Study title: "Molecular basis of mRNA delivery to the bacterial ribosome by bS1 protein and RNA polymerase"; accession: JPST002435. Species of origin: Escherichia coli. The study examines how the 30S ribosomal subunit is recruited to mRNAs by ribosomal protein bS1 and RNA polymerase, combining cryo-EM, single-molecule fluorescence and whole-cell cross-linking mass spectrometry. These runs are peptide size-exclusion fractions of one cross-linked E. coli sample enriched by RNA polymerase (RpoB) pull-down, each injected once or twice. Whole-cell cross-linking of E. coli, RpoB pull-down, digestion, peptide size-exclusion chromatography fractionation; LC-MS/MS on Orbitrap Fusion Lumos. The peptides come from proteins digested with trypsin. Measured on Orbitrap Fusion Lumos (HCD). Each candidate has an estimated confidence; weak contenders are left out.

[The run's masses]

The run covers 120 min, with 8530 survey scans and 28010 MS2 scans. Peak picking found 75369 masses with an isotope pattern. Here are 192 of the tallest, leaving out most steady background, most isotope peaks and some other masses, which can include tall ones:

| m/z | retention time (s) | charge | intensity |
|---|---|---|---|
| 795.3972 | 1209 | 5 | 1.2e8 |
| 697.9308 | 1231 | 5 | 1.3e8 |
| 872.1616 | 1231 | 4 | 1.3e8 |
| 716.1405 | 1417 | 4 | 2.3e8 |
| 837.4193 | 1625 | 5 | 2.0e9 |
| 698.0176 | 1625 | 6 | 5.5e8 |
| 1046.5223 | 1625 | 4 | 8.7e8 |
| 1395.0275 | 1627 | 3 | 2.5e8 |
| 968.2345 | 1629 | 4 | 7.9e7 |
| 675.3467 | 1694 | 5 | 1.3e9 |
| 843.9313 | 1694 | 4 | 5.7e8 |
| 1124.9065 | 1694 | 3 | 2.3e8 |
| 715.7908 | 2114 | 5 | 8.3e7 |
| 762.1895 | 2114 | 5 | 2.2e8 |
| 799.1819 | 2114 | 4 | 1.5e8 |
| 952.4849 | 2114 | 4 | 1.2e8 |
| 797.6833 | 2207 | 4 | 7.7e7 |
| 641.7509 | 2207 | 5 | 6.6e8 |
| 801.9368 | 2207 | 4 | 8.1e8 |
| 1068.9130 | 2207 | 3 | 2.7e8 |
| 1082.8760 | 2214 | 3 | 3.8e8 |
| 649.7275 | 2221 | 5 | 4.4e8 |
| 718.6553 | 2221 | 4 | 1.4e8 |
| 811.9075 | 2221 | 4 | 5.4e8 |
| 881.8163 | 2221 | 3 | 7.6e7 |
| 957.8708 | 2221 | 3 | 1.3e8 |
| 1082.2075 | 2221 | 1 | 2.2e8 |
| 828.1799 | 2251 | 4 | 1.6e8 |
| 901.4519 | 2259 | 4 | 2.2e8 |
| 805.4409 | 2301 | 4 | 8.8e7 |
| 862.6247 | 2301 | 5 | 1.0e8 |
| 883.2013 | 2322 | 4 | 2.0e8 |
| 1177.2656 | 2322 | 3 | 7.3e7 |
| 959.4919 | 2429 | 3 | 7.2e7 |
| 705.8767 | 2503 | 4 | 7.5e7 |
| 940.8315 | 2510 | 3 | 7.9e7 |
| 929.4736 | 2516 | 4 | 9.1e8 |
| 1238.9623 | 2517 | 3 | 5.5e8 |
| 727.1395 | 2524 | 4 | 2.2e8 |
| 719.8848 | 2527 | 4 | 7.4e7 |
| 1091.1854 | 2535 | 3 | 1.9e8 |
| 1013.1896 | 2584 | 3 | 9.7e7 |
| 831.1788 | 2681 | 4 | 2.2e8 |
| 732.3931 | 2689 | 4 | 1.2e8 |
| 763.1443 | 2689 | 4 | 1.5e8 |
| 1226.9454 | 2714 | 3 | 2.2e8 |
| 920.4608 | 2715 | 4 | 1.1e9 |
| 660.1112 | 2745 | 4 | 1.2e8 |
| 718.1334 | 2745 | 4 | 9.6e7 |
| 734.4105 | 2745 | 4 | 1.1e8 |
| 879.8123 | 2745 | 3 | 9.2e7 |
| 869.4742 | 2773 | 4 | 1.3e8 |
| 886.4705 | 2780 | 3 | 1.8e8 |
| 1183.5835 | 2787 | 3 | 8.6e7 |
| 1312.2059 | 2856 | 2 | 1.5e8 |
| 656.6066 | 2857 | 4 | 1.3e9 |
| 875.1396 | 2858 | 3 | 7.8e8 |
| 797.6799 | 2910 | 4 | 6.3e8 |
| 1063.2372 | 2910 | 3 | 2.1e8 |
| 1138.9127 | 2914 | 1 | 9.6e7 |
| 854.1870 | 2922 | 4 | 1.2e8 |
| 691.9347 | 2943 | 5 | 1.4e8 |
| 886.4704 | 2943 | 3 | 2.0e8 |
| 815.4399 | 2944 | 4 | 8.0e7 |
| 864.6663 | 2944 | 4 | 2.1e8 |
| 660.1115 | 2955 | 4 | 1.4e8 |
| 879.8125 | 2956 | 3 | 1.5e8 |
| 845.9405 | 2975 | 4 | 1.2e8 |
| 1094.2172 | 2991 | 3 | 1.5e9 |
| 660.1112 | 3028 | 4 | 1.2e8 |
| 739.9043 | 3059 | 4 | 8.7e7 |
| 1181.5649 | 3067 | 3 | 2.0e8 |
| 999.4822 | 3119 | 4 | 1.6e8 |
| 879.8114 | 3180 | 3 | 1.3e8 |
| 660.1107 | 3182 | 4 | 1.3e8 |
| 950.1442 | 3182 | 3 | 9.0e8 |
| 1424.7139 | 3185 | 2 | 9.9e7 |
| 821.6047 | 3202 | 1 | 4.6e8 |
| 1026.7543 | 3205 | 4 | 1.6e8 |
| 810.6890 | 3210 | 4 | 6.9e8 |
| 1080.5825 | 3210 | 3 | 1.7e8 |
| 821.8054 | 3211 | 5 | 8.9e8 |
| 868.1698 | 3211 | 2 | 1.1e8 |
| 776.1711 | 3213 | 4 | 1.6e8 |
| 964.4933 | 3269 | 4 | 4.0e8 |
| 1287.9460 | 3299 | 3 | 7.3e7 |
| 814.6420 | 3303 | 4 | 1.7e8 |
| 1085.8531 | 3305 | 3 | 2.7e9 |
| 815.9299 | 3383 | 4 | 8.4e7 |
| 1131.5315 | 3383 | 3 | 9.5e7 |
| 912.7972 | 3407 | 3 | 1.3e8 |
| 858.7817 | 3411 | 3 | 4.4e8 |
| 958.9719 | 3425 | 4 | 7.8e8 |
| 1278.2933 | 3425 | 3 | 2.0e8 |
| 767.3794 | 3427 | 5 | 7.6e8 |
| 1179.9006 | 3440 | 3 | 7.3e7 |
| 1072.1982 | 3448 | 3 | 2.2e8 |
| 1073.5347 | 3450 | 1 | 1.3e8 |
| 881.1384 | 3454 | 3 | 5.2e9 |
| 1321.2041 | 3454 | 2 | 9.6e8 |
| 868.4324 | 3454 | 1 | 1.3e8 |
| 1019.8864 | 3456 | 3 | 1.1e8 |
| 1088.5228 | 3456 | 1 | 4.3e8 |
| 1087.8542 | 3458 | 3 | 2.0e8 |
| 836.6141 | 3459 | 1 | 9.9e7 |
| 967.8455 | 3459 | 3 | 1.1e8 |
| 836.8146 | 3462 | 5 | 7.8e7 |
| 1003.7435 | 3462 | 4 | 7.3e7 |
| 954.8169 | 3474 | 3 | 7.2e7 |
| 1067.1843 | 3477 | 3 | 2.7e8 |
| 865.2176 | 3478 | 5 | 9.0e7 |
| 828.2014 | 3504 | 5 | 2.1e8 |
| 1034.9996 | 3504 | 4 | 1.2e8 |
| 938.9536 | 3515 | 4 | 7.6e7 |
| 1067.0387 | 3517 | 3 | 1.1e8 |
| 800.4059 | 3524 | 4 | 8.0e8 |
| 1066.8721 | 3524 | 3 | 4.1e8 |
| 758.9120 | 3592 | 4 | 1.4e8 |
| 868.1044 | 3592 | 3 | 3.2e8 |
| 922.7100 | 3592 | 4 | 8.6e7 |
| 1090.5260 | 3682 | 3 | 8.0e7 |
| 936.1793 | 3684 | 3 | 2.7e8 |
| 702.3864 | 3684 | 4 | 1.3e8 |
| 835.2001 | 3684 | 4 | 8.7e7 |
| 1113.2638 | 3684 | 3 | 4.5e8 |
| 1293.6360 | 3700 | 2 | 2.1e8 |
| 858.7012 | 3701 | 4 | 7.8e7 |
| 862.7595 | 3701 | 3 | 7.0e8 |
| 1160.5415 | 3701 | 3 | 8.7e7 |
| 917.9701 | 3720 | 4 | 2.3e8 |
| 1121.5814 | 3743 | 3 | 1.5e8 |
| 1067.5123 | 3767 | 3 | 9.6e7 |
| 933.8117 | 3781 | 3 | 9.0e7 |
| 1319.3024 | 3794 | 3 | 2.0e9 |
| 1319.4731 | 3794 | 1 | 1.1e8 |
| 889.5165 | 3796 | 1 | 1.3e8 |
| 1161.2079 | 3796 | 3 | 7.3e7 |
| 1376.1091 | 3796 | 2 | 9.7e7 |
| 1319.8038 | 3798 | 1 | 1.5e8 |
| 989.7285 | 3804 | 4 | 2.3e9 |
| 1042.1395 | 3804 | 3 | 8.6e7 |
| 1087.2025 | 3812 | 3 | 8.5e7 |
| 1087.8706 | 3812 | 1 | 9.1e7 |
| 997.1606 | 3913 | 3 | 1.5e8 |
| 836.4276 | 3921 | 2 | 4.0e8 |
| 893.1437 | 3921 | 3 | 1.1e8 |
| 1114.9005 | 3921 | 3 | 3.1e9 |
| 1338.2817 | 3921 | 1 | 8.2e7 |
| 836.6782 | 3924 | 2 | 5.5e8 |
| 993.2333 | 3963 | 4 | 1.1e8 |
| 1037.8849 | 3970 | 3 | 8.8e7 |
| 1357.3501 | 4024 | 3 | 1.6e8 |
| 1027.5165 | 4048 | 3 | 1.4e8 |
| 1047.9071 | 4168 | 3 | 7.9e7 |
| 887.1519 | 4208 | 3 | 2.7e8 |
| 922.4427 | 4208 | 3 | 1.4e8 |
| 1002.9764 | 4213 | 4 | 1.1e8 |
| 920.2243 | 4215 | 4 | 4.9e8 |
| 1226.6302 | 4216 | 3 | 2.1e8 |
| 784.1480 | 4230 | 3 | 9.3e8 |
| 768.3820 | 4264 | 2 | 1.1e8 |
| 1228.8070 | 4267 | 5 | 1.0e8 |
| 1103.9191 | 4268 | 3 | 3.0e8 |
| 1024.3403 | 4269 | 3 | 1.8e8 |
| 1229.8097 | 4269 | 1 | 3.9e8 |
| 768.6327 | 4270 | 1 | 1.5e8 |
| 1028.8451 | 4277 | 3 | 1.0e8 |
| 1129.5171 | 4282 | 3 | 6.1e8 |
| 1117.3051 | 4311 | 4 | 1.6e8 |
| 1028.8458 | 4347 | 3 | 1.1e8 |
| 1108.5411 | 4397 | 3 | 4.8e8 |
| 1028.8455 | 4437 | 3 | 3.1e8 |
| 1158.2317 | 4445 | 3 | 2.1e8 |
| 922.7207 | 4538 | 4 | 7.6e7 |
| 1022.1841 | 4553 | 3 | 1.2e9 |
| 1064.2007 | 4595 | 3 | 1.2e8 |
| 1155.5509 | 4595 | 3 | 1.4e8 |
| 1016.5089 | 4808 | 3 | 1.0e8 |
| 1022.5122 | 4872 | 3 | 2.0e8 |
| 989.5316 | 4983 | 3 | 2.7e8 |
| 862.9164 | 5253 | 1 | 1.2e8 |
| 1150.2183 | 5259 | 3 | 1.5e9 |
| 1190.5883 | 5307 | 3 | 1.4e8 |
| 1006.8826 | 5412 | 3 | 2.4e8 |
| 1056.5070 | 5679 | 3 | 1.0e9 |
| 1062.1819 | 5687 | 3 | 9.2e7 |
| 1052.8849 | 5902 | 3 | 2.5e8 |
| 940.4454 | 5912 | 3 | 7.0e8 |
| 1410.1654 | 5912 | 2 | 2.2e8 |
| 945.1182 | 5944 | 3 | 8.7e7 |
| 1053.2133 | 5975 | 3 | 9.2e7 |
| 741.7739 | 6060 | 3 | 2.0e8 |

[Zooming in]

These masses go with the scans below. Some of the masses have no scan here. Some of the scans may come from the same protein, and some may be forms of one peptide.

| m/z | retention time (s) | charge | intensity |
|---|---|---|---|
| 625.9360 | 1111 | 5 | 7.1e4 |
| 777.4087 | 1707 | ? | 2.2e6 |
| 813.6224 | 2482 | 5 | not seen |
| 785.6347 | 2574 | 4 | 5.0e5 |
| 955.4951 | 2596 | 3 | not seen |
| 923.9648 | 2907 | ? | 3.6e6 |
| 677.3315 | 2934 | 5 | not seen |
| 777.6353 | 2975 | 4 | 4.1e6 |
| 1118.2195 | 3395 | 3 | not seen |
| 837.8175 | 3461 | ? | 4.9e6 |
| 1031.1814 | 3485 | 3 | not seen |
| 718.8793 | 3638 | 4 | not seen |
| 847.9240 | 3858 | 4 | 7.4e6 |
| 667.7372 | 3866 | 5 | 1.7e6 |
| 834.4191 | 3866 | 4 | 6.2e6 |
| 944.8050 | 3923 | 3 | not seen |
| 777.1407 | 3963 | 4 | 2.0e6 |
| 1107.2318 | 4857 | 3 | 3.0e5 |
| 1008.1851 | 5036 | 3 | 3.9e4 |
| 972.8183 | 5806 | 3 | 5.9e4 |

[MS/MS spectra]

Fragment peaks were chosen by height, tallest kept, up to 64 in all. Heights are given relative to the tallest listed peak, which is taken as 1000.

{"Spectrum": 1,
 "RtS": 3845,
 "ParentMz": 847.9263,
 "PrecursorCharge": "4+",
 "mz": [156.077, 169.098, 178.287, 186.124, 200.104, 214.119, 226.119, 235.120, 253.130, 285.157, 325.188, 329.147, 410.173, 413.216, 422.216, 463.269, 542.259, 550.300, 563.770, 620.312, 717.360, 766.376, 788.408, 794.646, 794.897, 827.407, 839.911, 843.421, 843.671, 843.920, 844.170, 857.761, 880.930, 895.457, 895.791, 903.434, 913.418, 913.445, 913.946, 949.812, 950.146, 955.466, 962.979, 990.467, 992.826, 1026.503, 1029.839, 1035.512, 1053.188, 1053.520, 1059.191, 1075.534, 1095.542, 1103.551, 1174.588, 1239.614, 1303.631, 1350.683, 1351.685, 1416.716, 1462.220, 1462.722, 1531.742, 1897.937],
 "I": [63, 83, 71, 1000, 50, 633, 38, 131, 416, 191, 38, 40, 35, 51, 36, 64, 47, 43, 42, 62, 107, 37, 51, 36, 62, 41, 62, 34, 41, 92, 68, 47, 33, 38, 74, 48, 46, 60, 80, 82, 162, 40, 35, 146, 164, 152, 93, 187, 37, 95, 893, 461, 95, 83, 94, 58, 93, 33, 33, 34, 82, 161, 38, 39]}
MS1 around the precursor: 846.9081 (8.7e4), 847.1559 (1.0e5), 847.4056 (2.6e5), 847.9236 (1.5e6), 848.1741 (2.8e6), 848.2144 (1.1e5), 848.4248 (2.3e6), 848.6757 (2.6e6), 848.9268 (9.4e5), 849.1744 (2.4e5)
Annotated peaks: b2 = 200.104 | b13^2+ = 717.360 | y13^2+ = 766.376 | parent-18^4+ = 843.421 | parent-17^4+ = 843.671 | parent-17^4+ isotope = 843.920 | parent-17^4+ 2nd isotope = 844.170 | y10 = 1174.588 | y11 = 1303.631 | y13 = 1531.742
Rank 1: QAVEKASWLHPDAPVEVEVEN(+0.98)LEELDEALK
Conf.: long shot, 30%
Source protein: Nicotinate-nucleotide pyrophosphorylase [carboxylating] (nadC, P30011), if the peptide is right

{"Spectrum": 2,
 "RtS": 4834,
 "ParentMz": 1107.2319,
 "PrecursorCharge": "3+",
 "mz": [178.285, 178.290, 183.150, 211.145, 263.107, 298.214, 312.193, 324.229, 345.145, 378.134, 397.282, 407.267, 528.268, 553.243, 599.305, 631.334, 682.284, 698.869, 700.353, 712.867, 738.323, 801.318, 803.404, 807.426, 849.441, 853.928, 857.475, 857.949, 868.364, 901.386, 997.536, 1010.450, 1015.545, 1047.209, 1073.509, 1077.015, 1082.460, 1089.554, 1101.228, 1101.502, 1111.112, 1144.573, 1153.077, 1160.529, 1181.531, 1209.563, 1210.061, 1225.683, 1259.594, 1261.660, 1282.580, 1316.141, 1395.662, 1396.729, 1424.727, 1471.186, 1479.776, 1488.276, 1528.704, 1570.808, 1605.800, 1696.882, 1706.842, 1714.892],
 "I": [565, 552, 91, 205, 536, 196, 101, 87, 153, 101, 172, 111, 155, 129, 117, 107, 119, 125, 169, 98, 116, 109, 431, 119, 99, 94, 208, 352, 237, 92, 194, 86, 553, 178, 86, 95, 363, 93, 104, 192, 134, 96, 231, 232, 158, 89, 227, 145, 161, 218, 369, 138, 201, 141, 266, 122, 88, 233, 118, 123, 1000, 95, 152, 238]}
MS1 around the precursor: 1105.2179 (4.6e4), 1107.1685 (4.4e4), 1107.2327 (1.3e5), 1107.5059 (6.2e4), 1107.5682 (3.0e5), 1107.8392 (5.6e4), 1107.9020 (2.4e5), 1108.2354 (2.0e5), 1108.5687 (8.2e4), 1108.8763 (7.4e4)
Annotated peaks: PL-28 internal = 183.150 | PL internal = 211.145 | b3 = 298.214 | TPL internal = 312.193 | PLL internal = 324.229 | y2 = 345.145 | b4 = 397.282 | PLTTD internal = 528.268 | y4 = 553.243 | PLTTDA internal = 599.305 | y5 = 682.284 | y13^2+ = 803.404 | y14^2+ = 853.928 | b9 = 857.475 | y6 = 868.364 | b11-18 = 997.536 | b11 = 1015.545 | y8 = 1082.460 | parent-18^3+ = 1101.228 | y20^2+ = 1153.077 | y9 = 1181.531 | b13 = 1225.683 | y10 = 1282.580 | y24-17^2+ = 1316.141 | y11 = 1395.662 | b29-17^2+ = 1479.776 | b29^2+ = 1488.276 | y13 = 1605.800 | b18-18 = 1696.882 | y14 = 1706.842 | b18 = 1714.892
Rank 1: LAIVSTSNAGTPLTTDATPLLTVDVWEHAYY
Conf.: near certain, 99%
Source protein: Superoxide dismutase [Fe] (sodB, P0AGD5)

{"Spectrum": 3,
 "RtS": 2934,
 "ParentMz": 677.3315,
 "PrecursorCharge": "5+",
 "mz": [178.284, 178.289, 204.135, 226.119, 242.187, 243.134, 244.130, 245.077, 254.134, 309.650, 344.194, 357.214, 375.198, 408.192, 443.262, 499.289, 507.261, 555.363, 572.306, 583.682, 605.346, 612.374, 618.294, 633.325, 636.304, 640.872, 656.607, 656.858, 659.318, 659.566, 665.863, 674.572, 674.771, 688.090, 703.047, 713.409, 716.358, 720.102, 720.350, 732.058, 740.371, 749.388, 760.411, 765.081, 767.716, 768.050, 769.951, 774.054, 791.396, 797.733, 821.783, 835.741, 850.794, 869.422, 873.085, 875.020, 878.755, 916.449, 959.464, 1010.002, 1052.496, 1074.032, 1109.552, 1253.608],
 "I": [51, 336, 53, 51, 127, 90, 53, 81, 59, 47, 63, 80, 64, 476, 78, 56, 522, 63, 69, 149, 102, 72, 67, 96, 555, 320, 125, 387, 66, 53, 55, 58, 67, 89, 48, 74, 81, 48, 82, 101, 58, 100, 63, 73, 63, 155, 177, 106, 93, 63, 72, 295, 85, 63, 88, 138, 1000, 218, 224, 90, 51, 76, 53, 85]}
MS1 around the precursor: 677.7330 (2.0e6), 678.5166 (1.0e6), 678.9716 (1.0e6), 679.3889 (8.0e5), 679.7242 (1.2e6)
Annotated peaks: y2 = 204.135 | b2-18 = 226.119 | KL internal = 242.187 | EL internal = 243.134 | b2 = 244.130 | DE internal = 245.077 | y5^2+ = 254.134 | y6-18^2+ = 309.650 | y4-64 = 344.194 | b3 = 357.214 | y7^2+ = 375.198 | y4 = 408.192 | y5-64 = 443.262 | b5 = 499.289 | y5 = 507.261 | y6-64 = 572.306 | b6 = 612.374 | y6-18 = 618.294 | y6 = 636.304 | b19^3+ = 716.358 | y7 = 749.388 | b23^3+ = 835.741 | b24^3+ = 878.755 | b25^3+ = 916.449 | b26^3+ = 959.464 | b18^2+ = 1010.002 | b19^2+ = 1074.032 | b20^2+ = 1109.552
Rank 1: DKLAAITDW(+31.99)TAENVHHAIQATADELEVGM(+15.99)GK
Conf.: long shot, 35%
Source protein: Glutamate--tRNA ligase (gltX, Q8XBN2), if the peptide is right

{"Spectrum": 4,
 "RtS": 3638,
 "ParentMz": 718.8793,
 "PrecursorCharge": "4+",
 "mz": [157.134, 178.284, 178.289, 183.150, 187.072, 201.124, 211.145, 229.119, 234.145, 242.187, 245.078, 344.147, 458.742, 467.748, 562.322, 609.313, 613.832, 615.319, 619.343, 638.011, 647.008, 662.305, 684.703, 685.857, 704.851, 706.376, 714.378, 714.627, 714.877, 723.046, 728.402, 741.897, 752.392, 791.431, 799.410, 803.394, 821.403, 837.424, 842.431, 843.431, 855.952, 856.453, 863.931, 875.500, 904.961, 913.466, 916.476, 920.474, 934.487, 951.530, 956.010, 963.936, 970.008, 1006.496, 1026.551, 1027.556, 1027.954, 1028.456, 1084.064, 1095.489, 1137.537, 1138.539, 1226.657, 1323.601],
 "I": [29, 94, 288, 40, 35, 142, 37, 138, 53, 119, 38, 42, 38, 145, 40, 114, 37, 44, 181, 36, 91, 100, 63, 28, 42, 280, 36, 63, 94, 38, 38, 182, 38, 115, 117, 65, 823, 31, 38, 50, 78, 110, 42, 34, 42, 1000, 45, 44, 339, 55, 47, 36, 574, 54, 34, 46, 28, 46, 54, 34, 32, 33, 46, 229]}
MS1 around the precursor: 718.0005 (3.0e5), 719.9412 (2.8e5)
Annotated peaks: a2 = 201.124 | b2 = 229.119 | y2 = 234.145 | DE internal = 245.078 | b3 = 344.147 | y9-18^2+ = 458.742 | y9^2+ = 467.748 | y5 = 562.322 | b16^3+ = 609.313 | y6 = 619.343 | b17^3+ = 647.008 | b18^3+ = 684.703 | y7 = 706.376 | parent-18^4+ = 714.378 | parent-17^4+ = 714.627 | parent-17^4+ isotope = 714.877 | b19^3+ = 723.046 | b13^2+ = 741.897 | b14^2+ = 791.431 | y8-18 = 803.394 | y8 = 821.403 | b15^2+ = 855.952 | b15^2+ isotope = 856.453 | b16-17^2+ = 904.961 | b16^2+ = 913.466 | y9-18 = 916.476 | y9 = 934.487 | b17^2+ = 970.008 | b18^2+ = 1026.551 | b19^2+ = 1084.064
Rank 1: DLDEDIRGKDVLIVEDIIDSGNTLSK
Conf.: near certain, 99%
Source protein: Hypoxanthine phosphoribosyltransferase (hpt, P0A9M2)

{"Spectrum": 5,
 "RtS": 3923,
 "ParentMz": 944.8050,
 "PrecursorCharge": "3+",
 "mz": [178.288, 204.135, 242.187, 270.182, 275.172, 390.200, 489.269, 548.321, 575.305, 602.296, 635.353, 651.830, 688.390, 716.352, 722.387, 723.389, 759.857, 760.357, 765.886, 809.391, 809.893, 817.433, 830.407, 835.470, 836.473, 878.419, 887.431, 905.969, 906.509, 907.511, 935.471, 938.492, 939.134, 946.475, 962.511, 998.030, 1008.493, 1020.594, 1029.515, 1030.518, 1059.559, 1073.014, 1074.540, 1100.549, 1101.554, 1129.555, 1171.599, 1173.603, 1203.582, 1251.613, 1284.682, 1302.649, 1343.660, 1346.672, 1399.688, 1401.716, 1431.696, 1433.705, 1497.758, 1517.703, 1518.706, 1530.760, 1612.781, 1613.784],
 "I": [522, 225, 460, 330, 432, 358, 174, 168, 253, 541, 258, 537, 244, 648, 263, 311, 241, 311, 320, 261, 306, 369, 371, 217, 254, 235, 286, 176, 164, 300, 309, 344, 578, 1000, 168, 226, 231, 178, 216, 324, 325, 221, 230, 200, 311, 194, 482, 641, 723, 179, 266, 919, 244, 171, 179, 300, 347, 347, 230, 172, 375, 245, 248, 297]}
Annotated peaks: y2-18 = 242.187 | y5 = 575.305 | b11^2+ = 602.296 | b12^2+ = 651.830 | y6 = 688.390 | b13^2+ = 716.352 | b14^2+ = 765.886 | y7 = 817.433 | b15^2+ = 830.407 | b8 = 878.419 | b16^2+ = 887.431 | parent-17^3+ = 939.134 | y8 = 946.475 | b18^2+ = 1008.493 | y9 = 1059.559 | b19^2+ = 1073.014 | b10 = 1074.540 | b20^2+ = 1129.555 | y10 = 1173.603 | b11 = 1203.582 | b12 = 1302.649 | b24^2+ = 1343.660 | y12 = 1401.716 | b13 = 1431.696 | b14 = 1530.760
Rank 1: ASWLHPDAPVEVEVENLEELDEALK
Conf.: near certain, 99%
Source protein: Nicotinate-nucleotide pyrophosphorylase [carboxylating] (nadC, P30011)

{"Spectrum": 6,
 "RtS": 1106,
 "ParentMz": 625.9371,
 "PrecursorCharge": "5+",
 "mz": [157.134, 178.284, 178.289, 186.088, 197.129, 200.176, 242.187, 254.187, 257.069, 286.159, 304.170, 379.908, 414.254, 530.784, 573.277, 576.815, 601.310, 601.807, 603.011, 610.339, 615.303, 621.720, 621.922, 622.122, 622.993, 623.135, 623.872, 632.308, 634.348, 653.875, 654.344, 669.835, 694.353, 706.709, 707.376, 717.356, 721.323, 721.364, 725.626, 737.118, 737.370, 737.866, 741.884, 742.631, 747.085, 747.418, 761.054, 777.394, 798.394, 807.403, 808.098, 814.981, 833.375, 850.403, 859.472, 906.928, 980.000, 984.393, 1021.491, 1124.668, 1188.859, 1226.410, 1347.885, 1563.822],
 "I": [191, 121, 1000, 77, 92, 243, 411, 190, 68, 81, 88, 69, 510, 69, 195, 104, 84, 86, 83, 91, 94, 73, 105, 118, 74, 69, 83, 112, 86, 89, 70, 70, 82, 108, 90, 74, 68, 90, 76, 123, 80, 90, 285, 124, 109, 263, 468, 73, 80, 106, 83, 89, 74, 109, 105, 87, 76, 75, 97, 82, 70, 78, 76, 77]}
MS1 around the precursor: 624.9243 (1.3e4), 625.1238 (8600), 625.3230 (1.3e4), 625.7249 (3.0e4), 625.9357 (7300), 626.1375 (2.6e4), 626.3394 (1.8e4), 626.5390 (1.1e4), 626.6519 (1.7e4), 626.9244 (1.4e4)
Annotated peaks: no assignments
Rank 1: no peptide assigned

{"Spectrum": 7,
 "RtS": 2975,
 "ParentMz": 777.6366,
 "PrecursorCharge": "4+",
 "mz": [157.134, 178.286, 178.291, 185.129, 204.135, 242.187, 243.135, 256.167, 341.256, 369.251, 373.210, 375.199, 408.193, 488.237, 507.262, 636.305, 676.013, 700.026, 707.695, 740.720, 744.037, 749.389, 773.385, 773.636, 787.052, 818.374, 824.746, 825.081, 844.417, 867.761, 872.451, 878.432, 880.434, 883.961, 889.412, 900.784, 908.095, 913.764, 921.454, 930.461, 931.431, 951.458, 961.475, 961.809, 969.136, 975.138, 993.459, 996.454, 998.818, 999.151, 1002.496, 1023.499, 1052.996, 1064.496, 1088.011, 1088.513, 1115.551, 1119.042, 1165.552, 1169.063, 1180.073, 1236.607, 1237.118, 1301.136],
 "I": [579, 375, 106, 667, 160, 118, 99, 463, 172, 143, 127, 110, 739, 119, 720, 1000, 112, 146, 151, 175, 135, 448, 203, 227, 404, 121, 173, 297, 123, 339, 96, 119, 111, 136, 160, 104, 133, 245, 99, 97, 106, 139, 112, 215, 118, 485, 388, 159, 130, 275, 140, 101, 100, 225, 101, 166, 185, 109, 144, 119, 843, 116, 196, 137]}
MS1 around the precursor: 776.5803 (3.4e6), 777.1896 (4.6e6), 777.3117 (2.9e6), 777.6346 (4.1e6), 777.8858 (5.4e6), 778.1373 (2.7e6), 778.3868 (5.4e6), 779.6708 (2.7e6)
Annotated peaks: a2 = 157.134 | b2 = 185.129 | y2 = 204.135 | EL internal = 243.135 | b3 = 256.167 | a4 = 341.256 | b4 = 369.251 | y7^2+ = 375.199 | y4 = 408.193 | NVHH internal = 488.237 | y5 = 507.262 | y6 = 636.305 | b21^3+ = 744.037 | y7 = 749.389 | parent-17^4+ = 773.385 | parent-17^4+ isotope = 773.636 | b22^3+ = 787.052 | b23^3+ = 824.746 | b23^3+ isotope = 825.081 | b24^3+ = 867.761 | b8 = 872.451 | y8 = 878.432 | b25^3+ = 900.784 | y25^3+ = 913.764 | y26^3+ = 951.458 | y18^2+ = 961.475 | y27^3+ = 975.138 | y9 = 993.459 | y28^3+ = 998.818 | y28^3+ isotope = 999.151 | y10 = 1064.496 | b21^2+ = 1115.551 | y11 = 1165.552 | y22^2+ = 1169.063 | b22^2+ = 1180.073 | b23^2+ = 1236.607 | b23^2+ isotope = 1237.118 | b24^2+ = 1301.136
Rank 1: LAAITDWTAENVHHAIQATADELEVGM(+15.99)GK
Conf.: near certain, 99%
Source protein: Glutamate--tRNA ligase (gltX, Q8XBN2)

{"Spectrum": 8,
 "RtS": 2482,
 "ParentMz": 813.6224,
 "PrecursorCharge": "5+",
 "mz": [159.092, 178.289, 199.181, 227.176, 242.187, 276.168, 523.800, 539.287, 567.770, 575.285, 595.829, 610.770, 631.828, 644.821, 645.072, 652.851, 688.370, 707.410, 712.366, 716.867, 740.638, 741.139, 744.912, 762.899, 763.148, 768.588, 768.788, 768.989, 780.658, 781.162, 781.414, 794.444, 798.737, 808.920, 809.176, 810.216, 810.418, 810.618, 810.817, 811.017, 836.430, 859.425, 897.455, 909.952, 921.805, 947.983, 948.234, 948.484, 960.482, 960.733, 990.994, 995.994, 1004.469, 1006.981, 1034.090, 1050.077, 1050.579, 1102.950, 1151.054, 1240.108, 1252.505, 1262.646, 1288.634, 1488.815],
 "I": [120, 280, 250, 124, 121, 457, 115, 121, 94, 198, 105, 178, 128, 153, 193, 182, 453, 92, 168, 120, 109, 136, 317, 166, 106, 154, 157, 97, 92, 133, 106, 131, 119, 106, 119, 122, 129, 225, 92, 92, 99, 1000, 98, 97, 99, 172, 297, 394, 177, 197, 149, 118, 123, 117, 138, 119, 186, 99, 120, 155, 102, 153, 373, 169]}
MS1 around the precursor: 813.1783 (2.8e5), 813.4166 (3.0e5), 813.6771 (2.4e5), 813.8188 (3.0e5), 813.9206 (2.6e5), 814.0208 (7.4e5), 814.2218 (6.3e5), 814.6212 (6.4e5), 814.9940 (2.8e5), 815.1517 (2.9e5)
Annotated peaks: Imm-W = 159.092 | a2 = 199.181 | b2 = 227.176 | y2 = 276.168 | b8^2+ = 539.287 | b9^2+ = 595.829 | b10^2+ = 652.851 | b11^2+ = 688.370 | b12^2+ = 744.912 | parent-17^5+ = 810.216 | parent-17^5+ isotope = 810.418 | parent-17^5+ 2nd isotope = 810.618 | parent-17^5+ 3rd isotope = 810.817 | y21^3+ = 859.425 | y14^2+ = 909.952 | y15^2+ = 960.482 | y16^2+ = 995.994 | y8 = 1004.469 | y20^2+ = 1240.108 | y21^2+ = 1288.634 | b12 = 1488.815
Rank 1: LLWLNHHYINALPPEYVATHLQWHIEQENIDTR
Conf.: very likely, 90%
Source protein: Glutamate--tRNA ligase (gltX, Q8XBN2)

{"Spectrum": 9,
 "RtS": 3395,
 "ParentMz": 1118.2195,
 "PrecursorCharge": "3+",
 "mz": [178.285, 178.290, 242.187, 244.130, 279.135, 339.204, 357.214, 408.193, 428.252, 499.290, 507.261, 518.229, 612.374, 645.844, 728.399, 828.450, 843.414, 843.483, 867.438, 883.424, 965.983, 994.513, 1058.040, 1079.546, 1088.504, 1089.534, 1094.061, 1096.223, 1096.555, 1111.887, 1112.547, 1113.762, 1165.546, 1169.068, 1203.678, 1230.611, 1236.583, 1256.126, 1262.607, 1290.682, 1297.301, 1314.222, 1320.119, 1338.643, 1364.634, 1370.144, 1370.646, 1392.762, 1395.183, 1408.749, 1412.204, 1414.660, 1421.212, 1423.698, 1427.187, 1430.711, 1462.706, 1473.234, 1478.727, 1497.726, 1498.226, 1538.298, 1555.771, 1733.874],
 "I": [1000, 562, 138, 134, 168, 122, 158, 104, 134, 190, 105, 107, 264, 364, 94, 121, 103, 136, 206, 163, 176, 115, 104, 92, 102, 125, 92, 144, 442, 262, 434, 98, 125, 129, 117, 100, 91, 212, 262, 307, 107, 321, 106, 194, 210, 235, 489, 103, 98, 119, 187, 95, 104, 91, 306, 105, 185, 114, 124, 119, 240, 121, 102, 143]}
Annotated peaks: b2 = 244.130 | b3-18 = 339.204 | b3 = 357.214 | y4 = 408.193 | b4 = 428.252 | b5 = 499.290 | y5 = 507.261 | b6 = 612.374 | b8 = 828.450 | y16^2+ = 843.414 | b18^2+ = 994.513 | y30^3+ = 1079.546 | b20^2+ = 1094.061 | parent-64^3+ = 1096.555 | parent-18^3+ = 1111.887 | y11 = 1165.546 | y12 = 1236.583 | y23^2+ = 1262.607 | y24^2+ = 1320.119 | y25-64^2+ = 1338.643 | y13 = 1364.634 | y25^2+ = 1370.646 | y26-64^2+ = 1395.183 | y26^2+ = 1427.187 | y27^2+ = 1462.706 | y28^2+ = 1498.226
Rank 1: DKLAAITDWTAEN(+0.98)VHHAIQATADELEVGM(+15.99)GK as its M+1 isotope
Conf.: toss-up, 55%
Other contenders: DKLAAITDWTAENVHHAIQATADELEVGM(+15.99)GK as its M+2 isotope - long shot, 35%
A deamidated peptide is hard to tell from a heavier isotope of the unmodified one.
Source protein: Glutamate--tRNA ligase (gltX, Q8XBN2)

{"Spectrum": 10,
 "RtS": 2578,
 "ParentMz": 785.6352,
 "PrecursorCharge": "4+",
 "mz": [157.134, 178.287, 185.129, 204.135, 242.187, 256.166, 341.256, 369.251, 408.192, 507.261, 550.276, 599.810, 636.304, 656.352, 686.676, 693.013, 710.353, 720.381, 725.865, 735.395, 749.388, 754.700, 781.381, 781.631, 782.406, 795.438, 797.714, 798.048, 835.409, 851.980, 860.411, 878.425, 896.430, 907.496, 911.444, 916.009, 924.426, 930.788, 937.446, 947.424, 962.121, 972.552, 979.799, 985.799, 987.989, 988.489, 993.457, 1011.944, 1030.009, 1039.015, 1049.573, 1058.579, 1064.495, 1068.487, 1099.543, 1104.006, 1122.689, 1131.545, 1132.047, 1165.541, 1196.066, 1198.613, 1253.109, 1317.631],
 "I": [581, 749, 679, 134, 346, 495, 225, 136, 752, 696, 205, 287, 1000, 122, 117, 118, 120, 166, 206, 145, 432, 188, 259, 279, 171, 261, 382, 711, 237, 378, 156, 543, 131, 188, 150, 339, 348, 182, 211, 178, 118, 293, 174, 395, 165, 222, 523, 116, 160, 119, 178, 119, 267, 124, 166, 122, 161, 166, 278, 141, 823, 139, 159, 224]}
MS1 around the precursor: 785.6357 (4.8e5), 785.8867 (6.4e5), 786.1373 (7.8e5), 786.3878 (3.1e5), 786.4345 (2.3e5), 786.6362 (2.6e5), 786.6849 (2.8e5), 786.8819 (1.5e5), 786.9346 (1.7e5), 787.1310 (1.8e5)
Annotated peaks: a2 = 157.134 | b2 = 185.129 | y2 = 204.135 | b3 = 256.166 | a4 = 341.256 | b4 = 369.251 | y4 = 408.192 | y5 = 507.261 | y6 = 636.304 | y7 = 749.388 | b21^3+ = 754.700 | parent-17^4+ = 781.381 | parent-17^4+ isotope = 781.631 | b22^3+ = 797.714 | b22^3+ isotope = 798.048 | b23^3+ = 835.409 | y8 = 878.425 | b25^3+ = 911.444 | y25^3+ = 924.426 | y26^3+ = 962.121 | y27^3+ = 985.799 | b18^2+ = 987.989 | b18^2+ isotope = 988.489 | y9 = 993.457 | b19-17^2+ = 1030.009 | y10 = 1064.495 | b21^2+ = 1131.545 | b21^2+ isotope = 1132.047 | y11 = 1165.541 | b22^2+ = 1196.066 | b12 = 1317.631
Rank 1: LAAITDW(+31.99)TAENVHHAIQATADELEVGM(+15.99)GK
Conf.: long shot, 30%
Source protein: Glutamate--tRNA ligase (gltX, Q8XBN2), if the peptide is right

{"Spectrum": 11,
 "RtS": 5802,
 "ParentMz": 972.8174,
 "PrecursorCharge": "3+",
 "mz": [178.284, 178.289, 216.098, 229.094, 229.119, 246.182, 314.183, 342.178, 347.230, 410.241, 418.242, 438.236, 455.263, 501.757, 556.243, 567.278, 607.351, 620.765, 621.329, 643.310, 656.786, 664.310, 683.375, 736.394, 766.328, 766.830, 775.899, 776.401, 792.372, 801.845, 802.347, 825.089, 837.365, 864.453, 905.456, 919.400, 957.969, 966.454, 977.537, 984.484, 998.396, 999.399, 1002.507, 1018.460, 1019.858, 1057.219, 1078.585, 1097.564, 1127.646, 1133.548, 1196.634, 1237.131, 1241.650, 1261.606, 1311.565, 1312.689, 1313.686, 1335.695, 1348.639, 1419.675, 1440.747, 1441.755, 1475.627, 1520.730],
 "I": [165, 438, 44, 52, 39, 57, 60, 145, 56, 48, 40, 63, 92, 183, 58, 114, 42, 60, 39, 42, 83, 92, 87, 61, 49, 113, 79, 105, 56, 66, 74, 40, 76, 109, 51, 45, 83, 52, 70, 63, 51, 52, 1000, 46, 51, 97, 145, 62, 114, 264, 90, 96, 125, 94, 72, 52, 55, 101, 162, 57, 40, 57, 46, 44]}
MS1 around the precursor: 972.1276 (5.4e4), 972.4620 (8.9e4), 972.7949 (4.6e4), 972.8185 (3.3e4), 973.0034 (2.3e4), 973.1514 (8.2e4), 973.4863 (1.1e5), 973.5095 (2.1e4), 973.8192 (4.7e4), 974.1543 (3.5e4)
Annotated peaks: SQ internal = 216.098 | b3 = 229.094 | ID internal = 229.119 | a4 = 314.183 | b4 = 342.178 | y4 = 418.242 | b5-17 = 438.236 | b5 = 455.263 | y9^2+ = 501.757 | y10^2+ = 567.278 | y6 = 664.310 | b7 = 683.375 | y7 = 792.372 | y8 = 905.456 | y18-18^2+ = 957.969 | b9 = 984.484 | y9 = 1002.507 | b10 = 1097.564 | y10 = 1133.548 | b11 = 1196.634 | y11 = 1261.606 | y12 = 1348.639 | y13 = 1419.675 | y14 = 1520.730
Rank 1: GGNLIDLDWLVEATASQMPLQMDTAAR
Conf.: near certain, 99%
Source protein: Uncharacterized protein YjjU (yjjU, P39407)

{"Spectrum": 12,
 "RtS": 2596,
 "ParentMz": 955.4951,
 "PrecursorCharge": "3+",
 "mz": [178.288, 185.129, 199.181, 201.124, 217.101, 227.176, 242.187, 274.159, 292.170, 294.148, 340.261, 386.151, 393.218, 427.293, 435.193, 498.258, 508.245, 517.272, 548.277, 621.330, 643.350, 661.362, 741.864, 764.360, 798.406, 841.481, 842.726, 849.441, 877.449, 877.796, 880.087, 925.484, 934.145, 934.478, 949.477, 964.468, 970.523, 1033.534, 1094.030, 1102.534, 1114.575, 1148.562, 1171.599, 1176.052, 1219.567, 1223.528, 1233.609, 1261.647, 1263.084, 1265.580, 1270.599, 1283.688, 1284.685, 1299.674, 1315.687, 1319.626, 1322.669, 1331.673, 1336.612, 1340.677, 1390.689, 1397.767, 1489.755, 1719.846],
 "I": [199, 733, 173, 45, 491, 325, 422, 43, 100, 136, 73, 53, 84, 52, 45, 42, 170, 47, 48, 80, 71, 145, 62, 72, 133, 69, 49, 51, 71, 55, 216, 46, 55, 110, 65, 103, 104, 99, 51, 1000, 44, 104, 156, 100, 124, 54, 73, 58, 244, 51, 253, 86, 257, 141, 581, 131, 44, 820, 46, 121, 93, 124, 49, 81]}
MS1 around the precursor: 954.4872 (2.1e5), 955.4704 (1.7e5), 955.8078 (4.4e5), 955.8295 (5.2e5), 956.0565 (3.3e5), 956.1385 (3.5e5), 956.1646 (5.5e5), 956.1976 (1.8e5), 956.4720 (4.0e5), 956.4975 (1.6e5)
Annotated peaks: a2 = 199.181 | b2 = 227.176 | b3 = 340.261 | b4 = 427.293 | y4 = 498.258 | y9^2+ = 517.272 | y6 = 764.360 | y7 = 877.449 | parent-18^3+ = 949.477 | y9 = 1033.534 | y10 = 1148.562 | y11 = 1261.647 | y12 = 1390.689 | y13 = 1489.755 | y15 = 1719.846
Rank 1: ILLSSMLGC(+57.02)AVTEVEIDGVLHEYSTK
Conf.: toss-up, 40%

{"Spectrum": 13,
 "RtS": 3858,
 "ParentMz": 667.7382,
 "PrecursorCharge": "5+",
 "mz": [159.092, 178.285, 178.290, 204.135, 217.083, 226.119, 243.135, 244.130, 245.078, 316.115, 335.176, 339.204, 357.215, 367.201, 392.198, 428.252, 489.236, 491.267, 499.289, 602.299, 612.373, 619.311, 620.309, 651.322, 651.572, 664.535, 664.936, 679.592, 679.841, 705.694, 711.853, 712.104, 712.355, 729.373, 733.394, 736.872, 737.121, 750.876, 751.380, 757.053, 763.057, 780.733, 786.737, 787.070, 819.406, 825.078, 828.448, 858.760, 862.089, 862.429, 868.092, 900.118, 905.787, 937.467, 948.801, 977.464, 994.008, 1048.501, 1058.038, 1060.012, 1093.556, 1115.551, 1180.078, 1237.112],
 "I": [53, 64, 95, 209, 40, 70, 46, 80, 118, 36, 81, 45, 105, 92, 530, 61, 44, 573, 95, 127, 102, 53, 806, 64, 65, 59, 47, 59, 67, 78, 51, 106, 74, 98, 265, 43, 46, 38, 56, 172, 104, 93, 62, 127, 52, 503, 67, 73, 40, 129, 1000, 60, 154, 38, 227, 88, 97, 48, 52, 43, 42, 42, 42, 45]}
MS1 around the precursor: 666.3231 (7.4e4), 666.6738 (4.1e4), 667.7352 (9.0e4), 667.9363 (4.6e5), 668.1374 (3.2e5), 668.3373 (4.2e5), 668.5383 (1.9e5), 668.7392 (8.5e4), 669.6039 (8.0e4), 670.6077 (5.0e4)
Annotated peaks: Imm-W = 159.092 | y2 = 204.135 | TD internal = 217.083 | b2-18 = 226.119 | EL internal = 243.135 | b2 = 244.130 | DE internal = 245.078 | ADE internal = 316.115 | y3 = 335.176 | b3-18 = 339.204 | b3 = 357.215 | y7^2+ = 367.201 | y4 = 392.198 | b4 = 428.252 | y9^2+ = 489.236 | y5 = 491.267 | b5 = 499.289 | y6-18 = 602.299 | b6 = 612.373 | y6 = 620.309 | b19^3+ = 705.694 | b20^3+ = 729.373 | y7 = 733.394 | b21^3+ = 763.057 | b22^3+ = 786.737 | b22^3+ isotope = 787.070 | b23^3+ = 825.078 | b8 = 828.448 | y8 = 862.429 | b24^3+ = 868.092 | b25^3+ = 905.787 | b17^2+ = 937.467 | b26^3+ = 948.801 | y9 = 977.464 | b18^2+ = 994.008 | y10 = 1048.501 | b19^2+ = 1058.038 | b20^2+ = 1093.556 | b23^2+ = 1237.112
Rank 1: DKLAAITDWTAENVHHAIQATADELEVGMGK
Conf.: near certain, 99%
Source protein: Glutamate--tRNA ligase (gltX, Q8XBN2)

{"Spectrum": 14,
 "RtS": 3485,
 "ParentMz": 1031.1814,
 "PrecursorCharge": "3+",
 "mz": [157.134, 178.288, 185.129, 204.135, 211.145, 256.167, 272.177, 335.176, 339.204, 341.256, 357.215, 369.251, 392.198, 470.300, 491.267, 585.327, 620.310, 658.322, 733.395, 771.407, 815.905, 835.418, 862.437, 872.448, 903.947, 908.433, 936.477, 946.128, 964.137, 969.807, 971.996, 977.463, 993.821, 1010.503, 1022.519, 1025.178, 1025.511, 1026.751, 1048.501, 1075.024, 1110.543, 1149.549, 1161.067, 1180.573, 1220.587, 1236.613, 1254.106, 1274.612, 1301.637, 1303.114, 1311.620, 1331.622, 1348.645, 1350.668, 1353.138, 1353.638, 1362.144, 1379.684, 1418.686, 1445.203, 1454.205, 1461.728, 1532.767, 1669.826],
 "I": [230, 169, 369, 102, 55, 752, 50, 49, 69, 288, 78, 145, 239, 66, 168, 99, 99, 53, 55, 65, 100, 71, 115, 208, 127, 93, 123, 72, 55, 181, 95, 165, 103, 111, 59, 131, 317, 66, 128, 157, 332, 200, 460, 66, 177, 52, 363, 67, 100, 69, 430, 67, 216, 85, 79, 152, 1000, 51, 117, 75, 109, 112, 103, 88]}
Compared with scan 7, the neutral mass is about 15.99 Da lighter. The peaks in common include that scan's b2, b3, b4, b8, b23^2+ and y2. Moved by the same mass: that scan's y4 to 392.198, y5 to 491.267, y6 to 620.310, y7 to 733.395, y8 to 862.437.
Annotated peaks: a2 = 157.134 | b2 = 185.129 | y2 = 204.135 | b3 = 256.167 | y3 = 335.176 | a4 = 341.256 | AAIT internal = 357.215 | b4 = 369.251 | y4 = 392.198 | b5 = 470.300 | y5 = 491.267 | b6 = 585.327 | y6 = 620.310 | y7 = 733.395 | b7 = 771.407 | b15^2+ = 815.905 | y16^2+ = 835.418 | y8 = 862.437 | b8 = 872.448 | y17^2+ = 903.947 | b17^2+ = 936.477 | y26^3+ = 946.128 | y27^3+ = 969.807 | b18^2+ = 971.996 | y9 = 977.463 | y19^2+ = 1010.503 | b19^2+ = 1022.519 | parent-18^3+ = 1025.178 | parent-17^3+ = 1025.511 | y10 = 1048.501 | y20^2+ = 1075.024 | y21^2+ = 1110.543 | y11 = 1149.549 | y22^2+ = 1161.067 | y12 = 1220.587 | b23^2+ = 1236.613 | y23^2+ = 1254.106 | y24-17^2+ = 1303.114 | y24^2+ = 1311.620 | y13-17 = 1331.622 | y13 = 1348.645 | b25^2+ = 1350.668 | y25-18^2+ = 1353.138 | y25-17^2+ = 1353.638 | y25^2+ = 1362.144 | y26^2+ = 1418.686 | y27-18^2+ = 1445.203 | y27^2+ = 1454.205 | y14 = 1461.728 | y15 = 1532.767 | y16 = 1669.826
Rank 1: LAAITDWTAENVHHAIQATADELEVGMGK
Conf.: near certain, 99%
Source protein: Glutamate--tRNA ligase (gltX, Q8XBN2)

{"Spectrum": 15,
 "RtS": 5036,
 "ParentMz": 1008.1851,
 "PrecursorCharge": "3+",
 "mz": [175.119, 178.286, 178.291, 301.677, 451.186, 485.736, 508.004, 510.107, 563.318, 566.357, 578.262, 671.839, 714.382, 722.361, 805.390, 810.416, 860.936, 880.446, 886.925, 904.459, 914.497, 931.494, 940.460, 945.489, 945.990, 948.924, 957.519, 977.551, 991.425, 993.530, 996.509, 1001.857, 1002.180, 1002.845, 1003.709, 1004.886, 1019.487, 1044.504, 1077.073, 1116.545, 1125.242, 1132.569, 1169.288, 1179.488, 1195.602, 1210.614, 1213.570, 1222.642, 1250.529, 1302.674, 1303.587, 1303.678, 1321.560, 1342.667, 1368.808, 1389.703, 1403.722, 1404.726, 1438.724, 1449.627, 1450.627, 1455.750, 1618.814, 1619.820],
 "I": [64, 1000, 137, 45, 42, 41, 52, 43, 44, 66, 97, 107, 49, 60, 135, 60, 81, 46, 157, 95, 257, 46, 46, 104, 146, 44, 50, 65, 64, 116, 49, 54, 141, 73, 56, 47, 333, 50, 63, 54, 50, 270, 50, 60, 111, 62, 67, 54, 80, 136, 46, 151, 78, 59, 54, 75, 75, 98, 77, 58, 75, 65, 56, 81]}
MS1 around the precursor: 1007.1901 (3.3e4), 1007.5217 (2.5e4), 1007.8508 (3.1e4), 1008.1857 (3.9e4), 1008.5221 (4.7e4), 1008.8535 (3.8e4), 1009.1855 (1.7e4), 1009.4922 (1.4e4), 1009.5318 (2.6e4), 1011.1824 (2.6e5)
Annotated peaks: no assignments
Rank 1: none found

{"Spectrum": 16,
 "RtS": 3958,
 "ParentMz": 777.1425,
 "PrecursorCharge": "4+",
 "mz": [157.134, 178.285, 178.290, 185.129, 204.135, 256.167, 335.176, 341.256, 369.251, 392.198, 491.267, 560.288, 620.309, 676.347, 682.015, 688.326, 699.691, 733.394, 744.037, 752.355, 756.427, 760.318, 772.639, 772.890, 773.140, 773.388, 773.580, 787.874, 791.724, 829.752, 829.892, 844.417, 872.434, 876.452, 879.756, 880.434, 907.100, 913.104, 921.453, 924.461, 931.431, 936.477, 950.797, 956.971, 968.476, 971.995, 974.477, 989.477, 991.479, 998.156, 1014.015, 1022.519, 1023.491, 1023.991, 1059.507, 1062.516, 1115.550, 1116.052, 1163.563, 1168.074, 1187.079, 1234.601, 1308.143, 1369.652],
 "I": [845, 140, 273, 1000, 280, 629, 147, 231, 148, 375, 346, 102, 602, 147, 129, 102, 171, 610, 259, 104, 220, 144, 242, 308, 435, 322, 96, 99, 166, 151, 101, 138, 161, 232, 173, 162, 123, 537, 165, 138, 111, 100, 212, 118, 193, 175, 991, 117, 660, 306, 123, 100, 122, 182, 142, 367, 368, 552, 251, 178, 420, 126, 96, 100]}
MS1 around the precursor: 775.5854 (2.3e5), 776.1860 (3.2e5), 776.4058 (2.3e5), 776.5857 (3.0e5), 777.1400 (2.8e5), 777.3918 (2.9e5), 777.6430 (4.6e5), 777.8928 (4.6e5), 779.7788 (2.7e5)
Against scan 14, this peptide measures about 14.02 Da heavier. Shared peaks include that scan's b18^2+, b19^2+, y2, y3, y4, y5, y6 and y7. Shifted by that mass: that scan's y8 to 876.452, y9 to 991.479, y10 to 1062.516, y11 to 1163.563, y12 to 1234.601.
Annotated peaks: a2 = 157.134 | b2 = 185.129 | y2 = 204.135 | b3 = 256.167 | y3 = 335.176 | a4 = 341.256 | b4 = 369.251 | y4 = 392.198 | y5 = 491.267 | y6 = 620.309 | b19^3+ = 682.015 | y7 = 733.394 | b21^3+ = 744.037 | parent-18^4+ = 772.639 | parent-17^4+ = 772.890 | parent-17^4+ isotope = 773.140 | parent-17^4+ 2nd isotope = 773.388 | b22^3+ = 791.724 | y8 = 876.452 | y25^3+ = 913.104 | b26^3+ = 924.461 | b17^2+ = 936.477 | y26^3+ = 950.797 | b18^2+ = 971.995 | y27^3+ = 974.477 | y9 = 991.479 | y28^3+ = 998.156 | b19^2+ = 1022.519 | y10 = 1062.516 | b21^2+ = 1115.550 | b21^2+ isotope = 1116.052 | y11 = 1163.563 | y22^2+ = 1168.074 | b22^2+ = 1187.079 | y12 = 1234.601 | b24^2+ = 1308.143
Rank 1: LAAITDWTAENVHHAIQATADE(+14.02)LEVGMGK
Conf.: very likely, 90%
Source protein: Glutamate--tRNA ligase (gltX, Q8XBN2)

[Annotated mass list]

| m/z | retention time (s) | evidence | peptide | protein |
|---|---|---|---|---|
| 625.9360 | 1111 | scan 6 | unassigned | - |
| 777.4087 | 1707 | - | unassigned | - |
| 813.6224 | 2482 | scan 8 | LLWLNHHYINALPPEYVATHLQWHIEQENIDTR | gltX |
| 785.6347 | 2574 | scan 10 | LAAITDW(+31.99)TAENVHHAIQATADELEVGM(+15.99)GK (only a guess) | gltX, if the peptide is right |
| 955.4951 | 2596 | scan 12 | ILLSSMLGC(+57.02)AVTEVEIDGVLHEYSTK (only a guess) | - |
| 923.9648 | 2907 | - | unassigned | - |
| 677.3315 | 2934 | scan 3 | DKLAAITDW(+31.99)TAENVHHAIQATADELEVGM(+15.99)GK (only a guess) | gltX, if the peptide is right |
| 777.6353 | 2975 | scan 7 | LAAITDWTAENVHHAIQATADELEVGM(+15.99)GK | gltX |
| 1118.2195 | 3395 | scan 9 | DKLAAITDWTAEN(+0.98)VHHAIQATADELEVGM(+15.99)GK as its M+1 isotope (uncertain) | gltX |
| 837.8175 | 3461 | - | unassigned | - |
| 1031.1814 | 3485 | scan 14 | LAAITDWTAENVHHAIQATADELEVGMGK | gltX |
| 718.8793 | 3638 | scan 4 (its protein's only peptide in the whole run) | DLDEDIRGKDVLIVEDIIDSGNTLSK | hpt (rests on one peptide) |
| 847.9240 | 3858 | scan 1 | QAVEKASWLHPDAPVEVEVEN(+0.98)LEELDEALK (only a guess) | nadC, if the peptide is right |
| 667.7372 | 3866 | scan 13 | DKLAAITDWTAENVHHAIQATADELEVGMGK | gltX |
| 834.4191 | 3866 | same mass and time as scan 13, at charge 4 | DKLAAITDWTAENVHHAIQATADELEVGMGK | gltX |
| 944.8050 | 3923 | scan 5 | ASWLHPDAPVEVEVENLEELDEALK | nadC |
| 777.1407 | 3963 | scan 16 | LAAITDWTAENVHHAIQATADE(+14.02)LEVGMGK | gltX |
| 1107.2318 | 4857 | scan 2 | LAIVSTSNAGTPLTTDATPLLTVDVWEHAYY | sodB |
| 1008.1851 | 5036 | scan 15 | unassigned | - |
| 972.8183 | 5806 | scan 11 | GGNLIDLDWLVEATASQMPLQMDTAAR | yjjU |

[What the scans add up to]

- Scans 7, 8, 9, 13, 14 and 16: 3 peptides of Glutamate--tRNA ligase (gltX, Q8XBN2). These scans cover residues 303-335 and 393-423 of its 471 residues. Scans 3 and 10 may belong here too.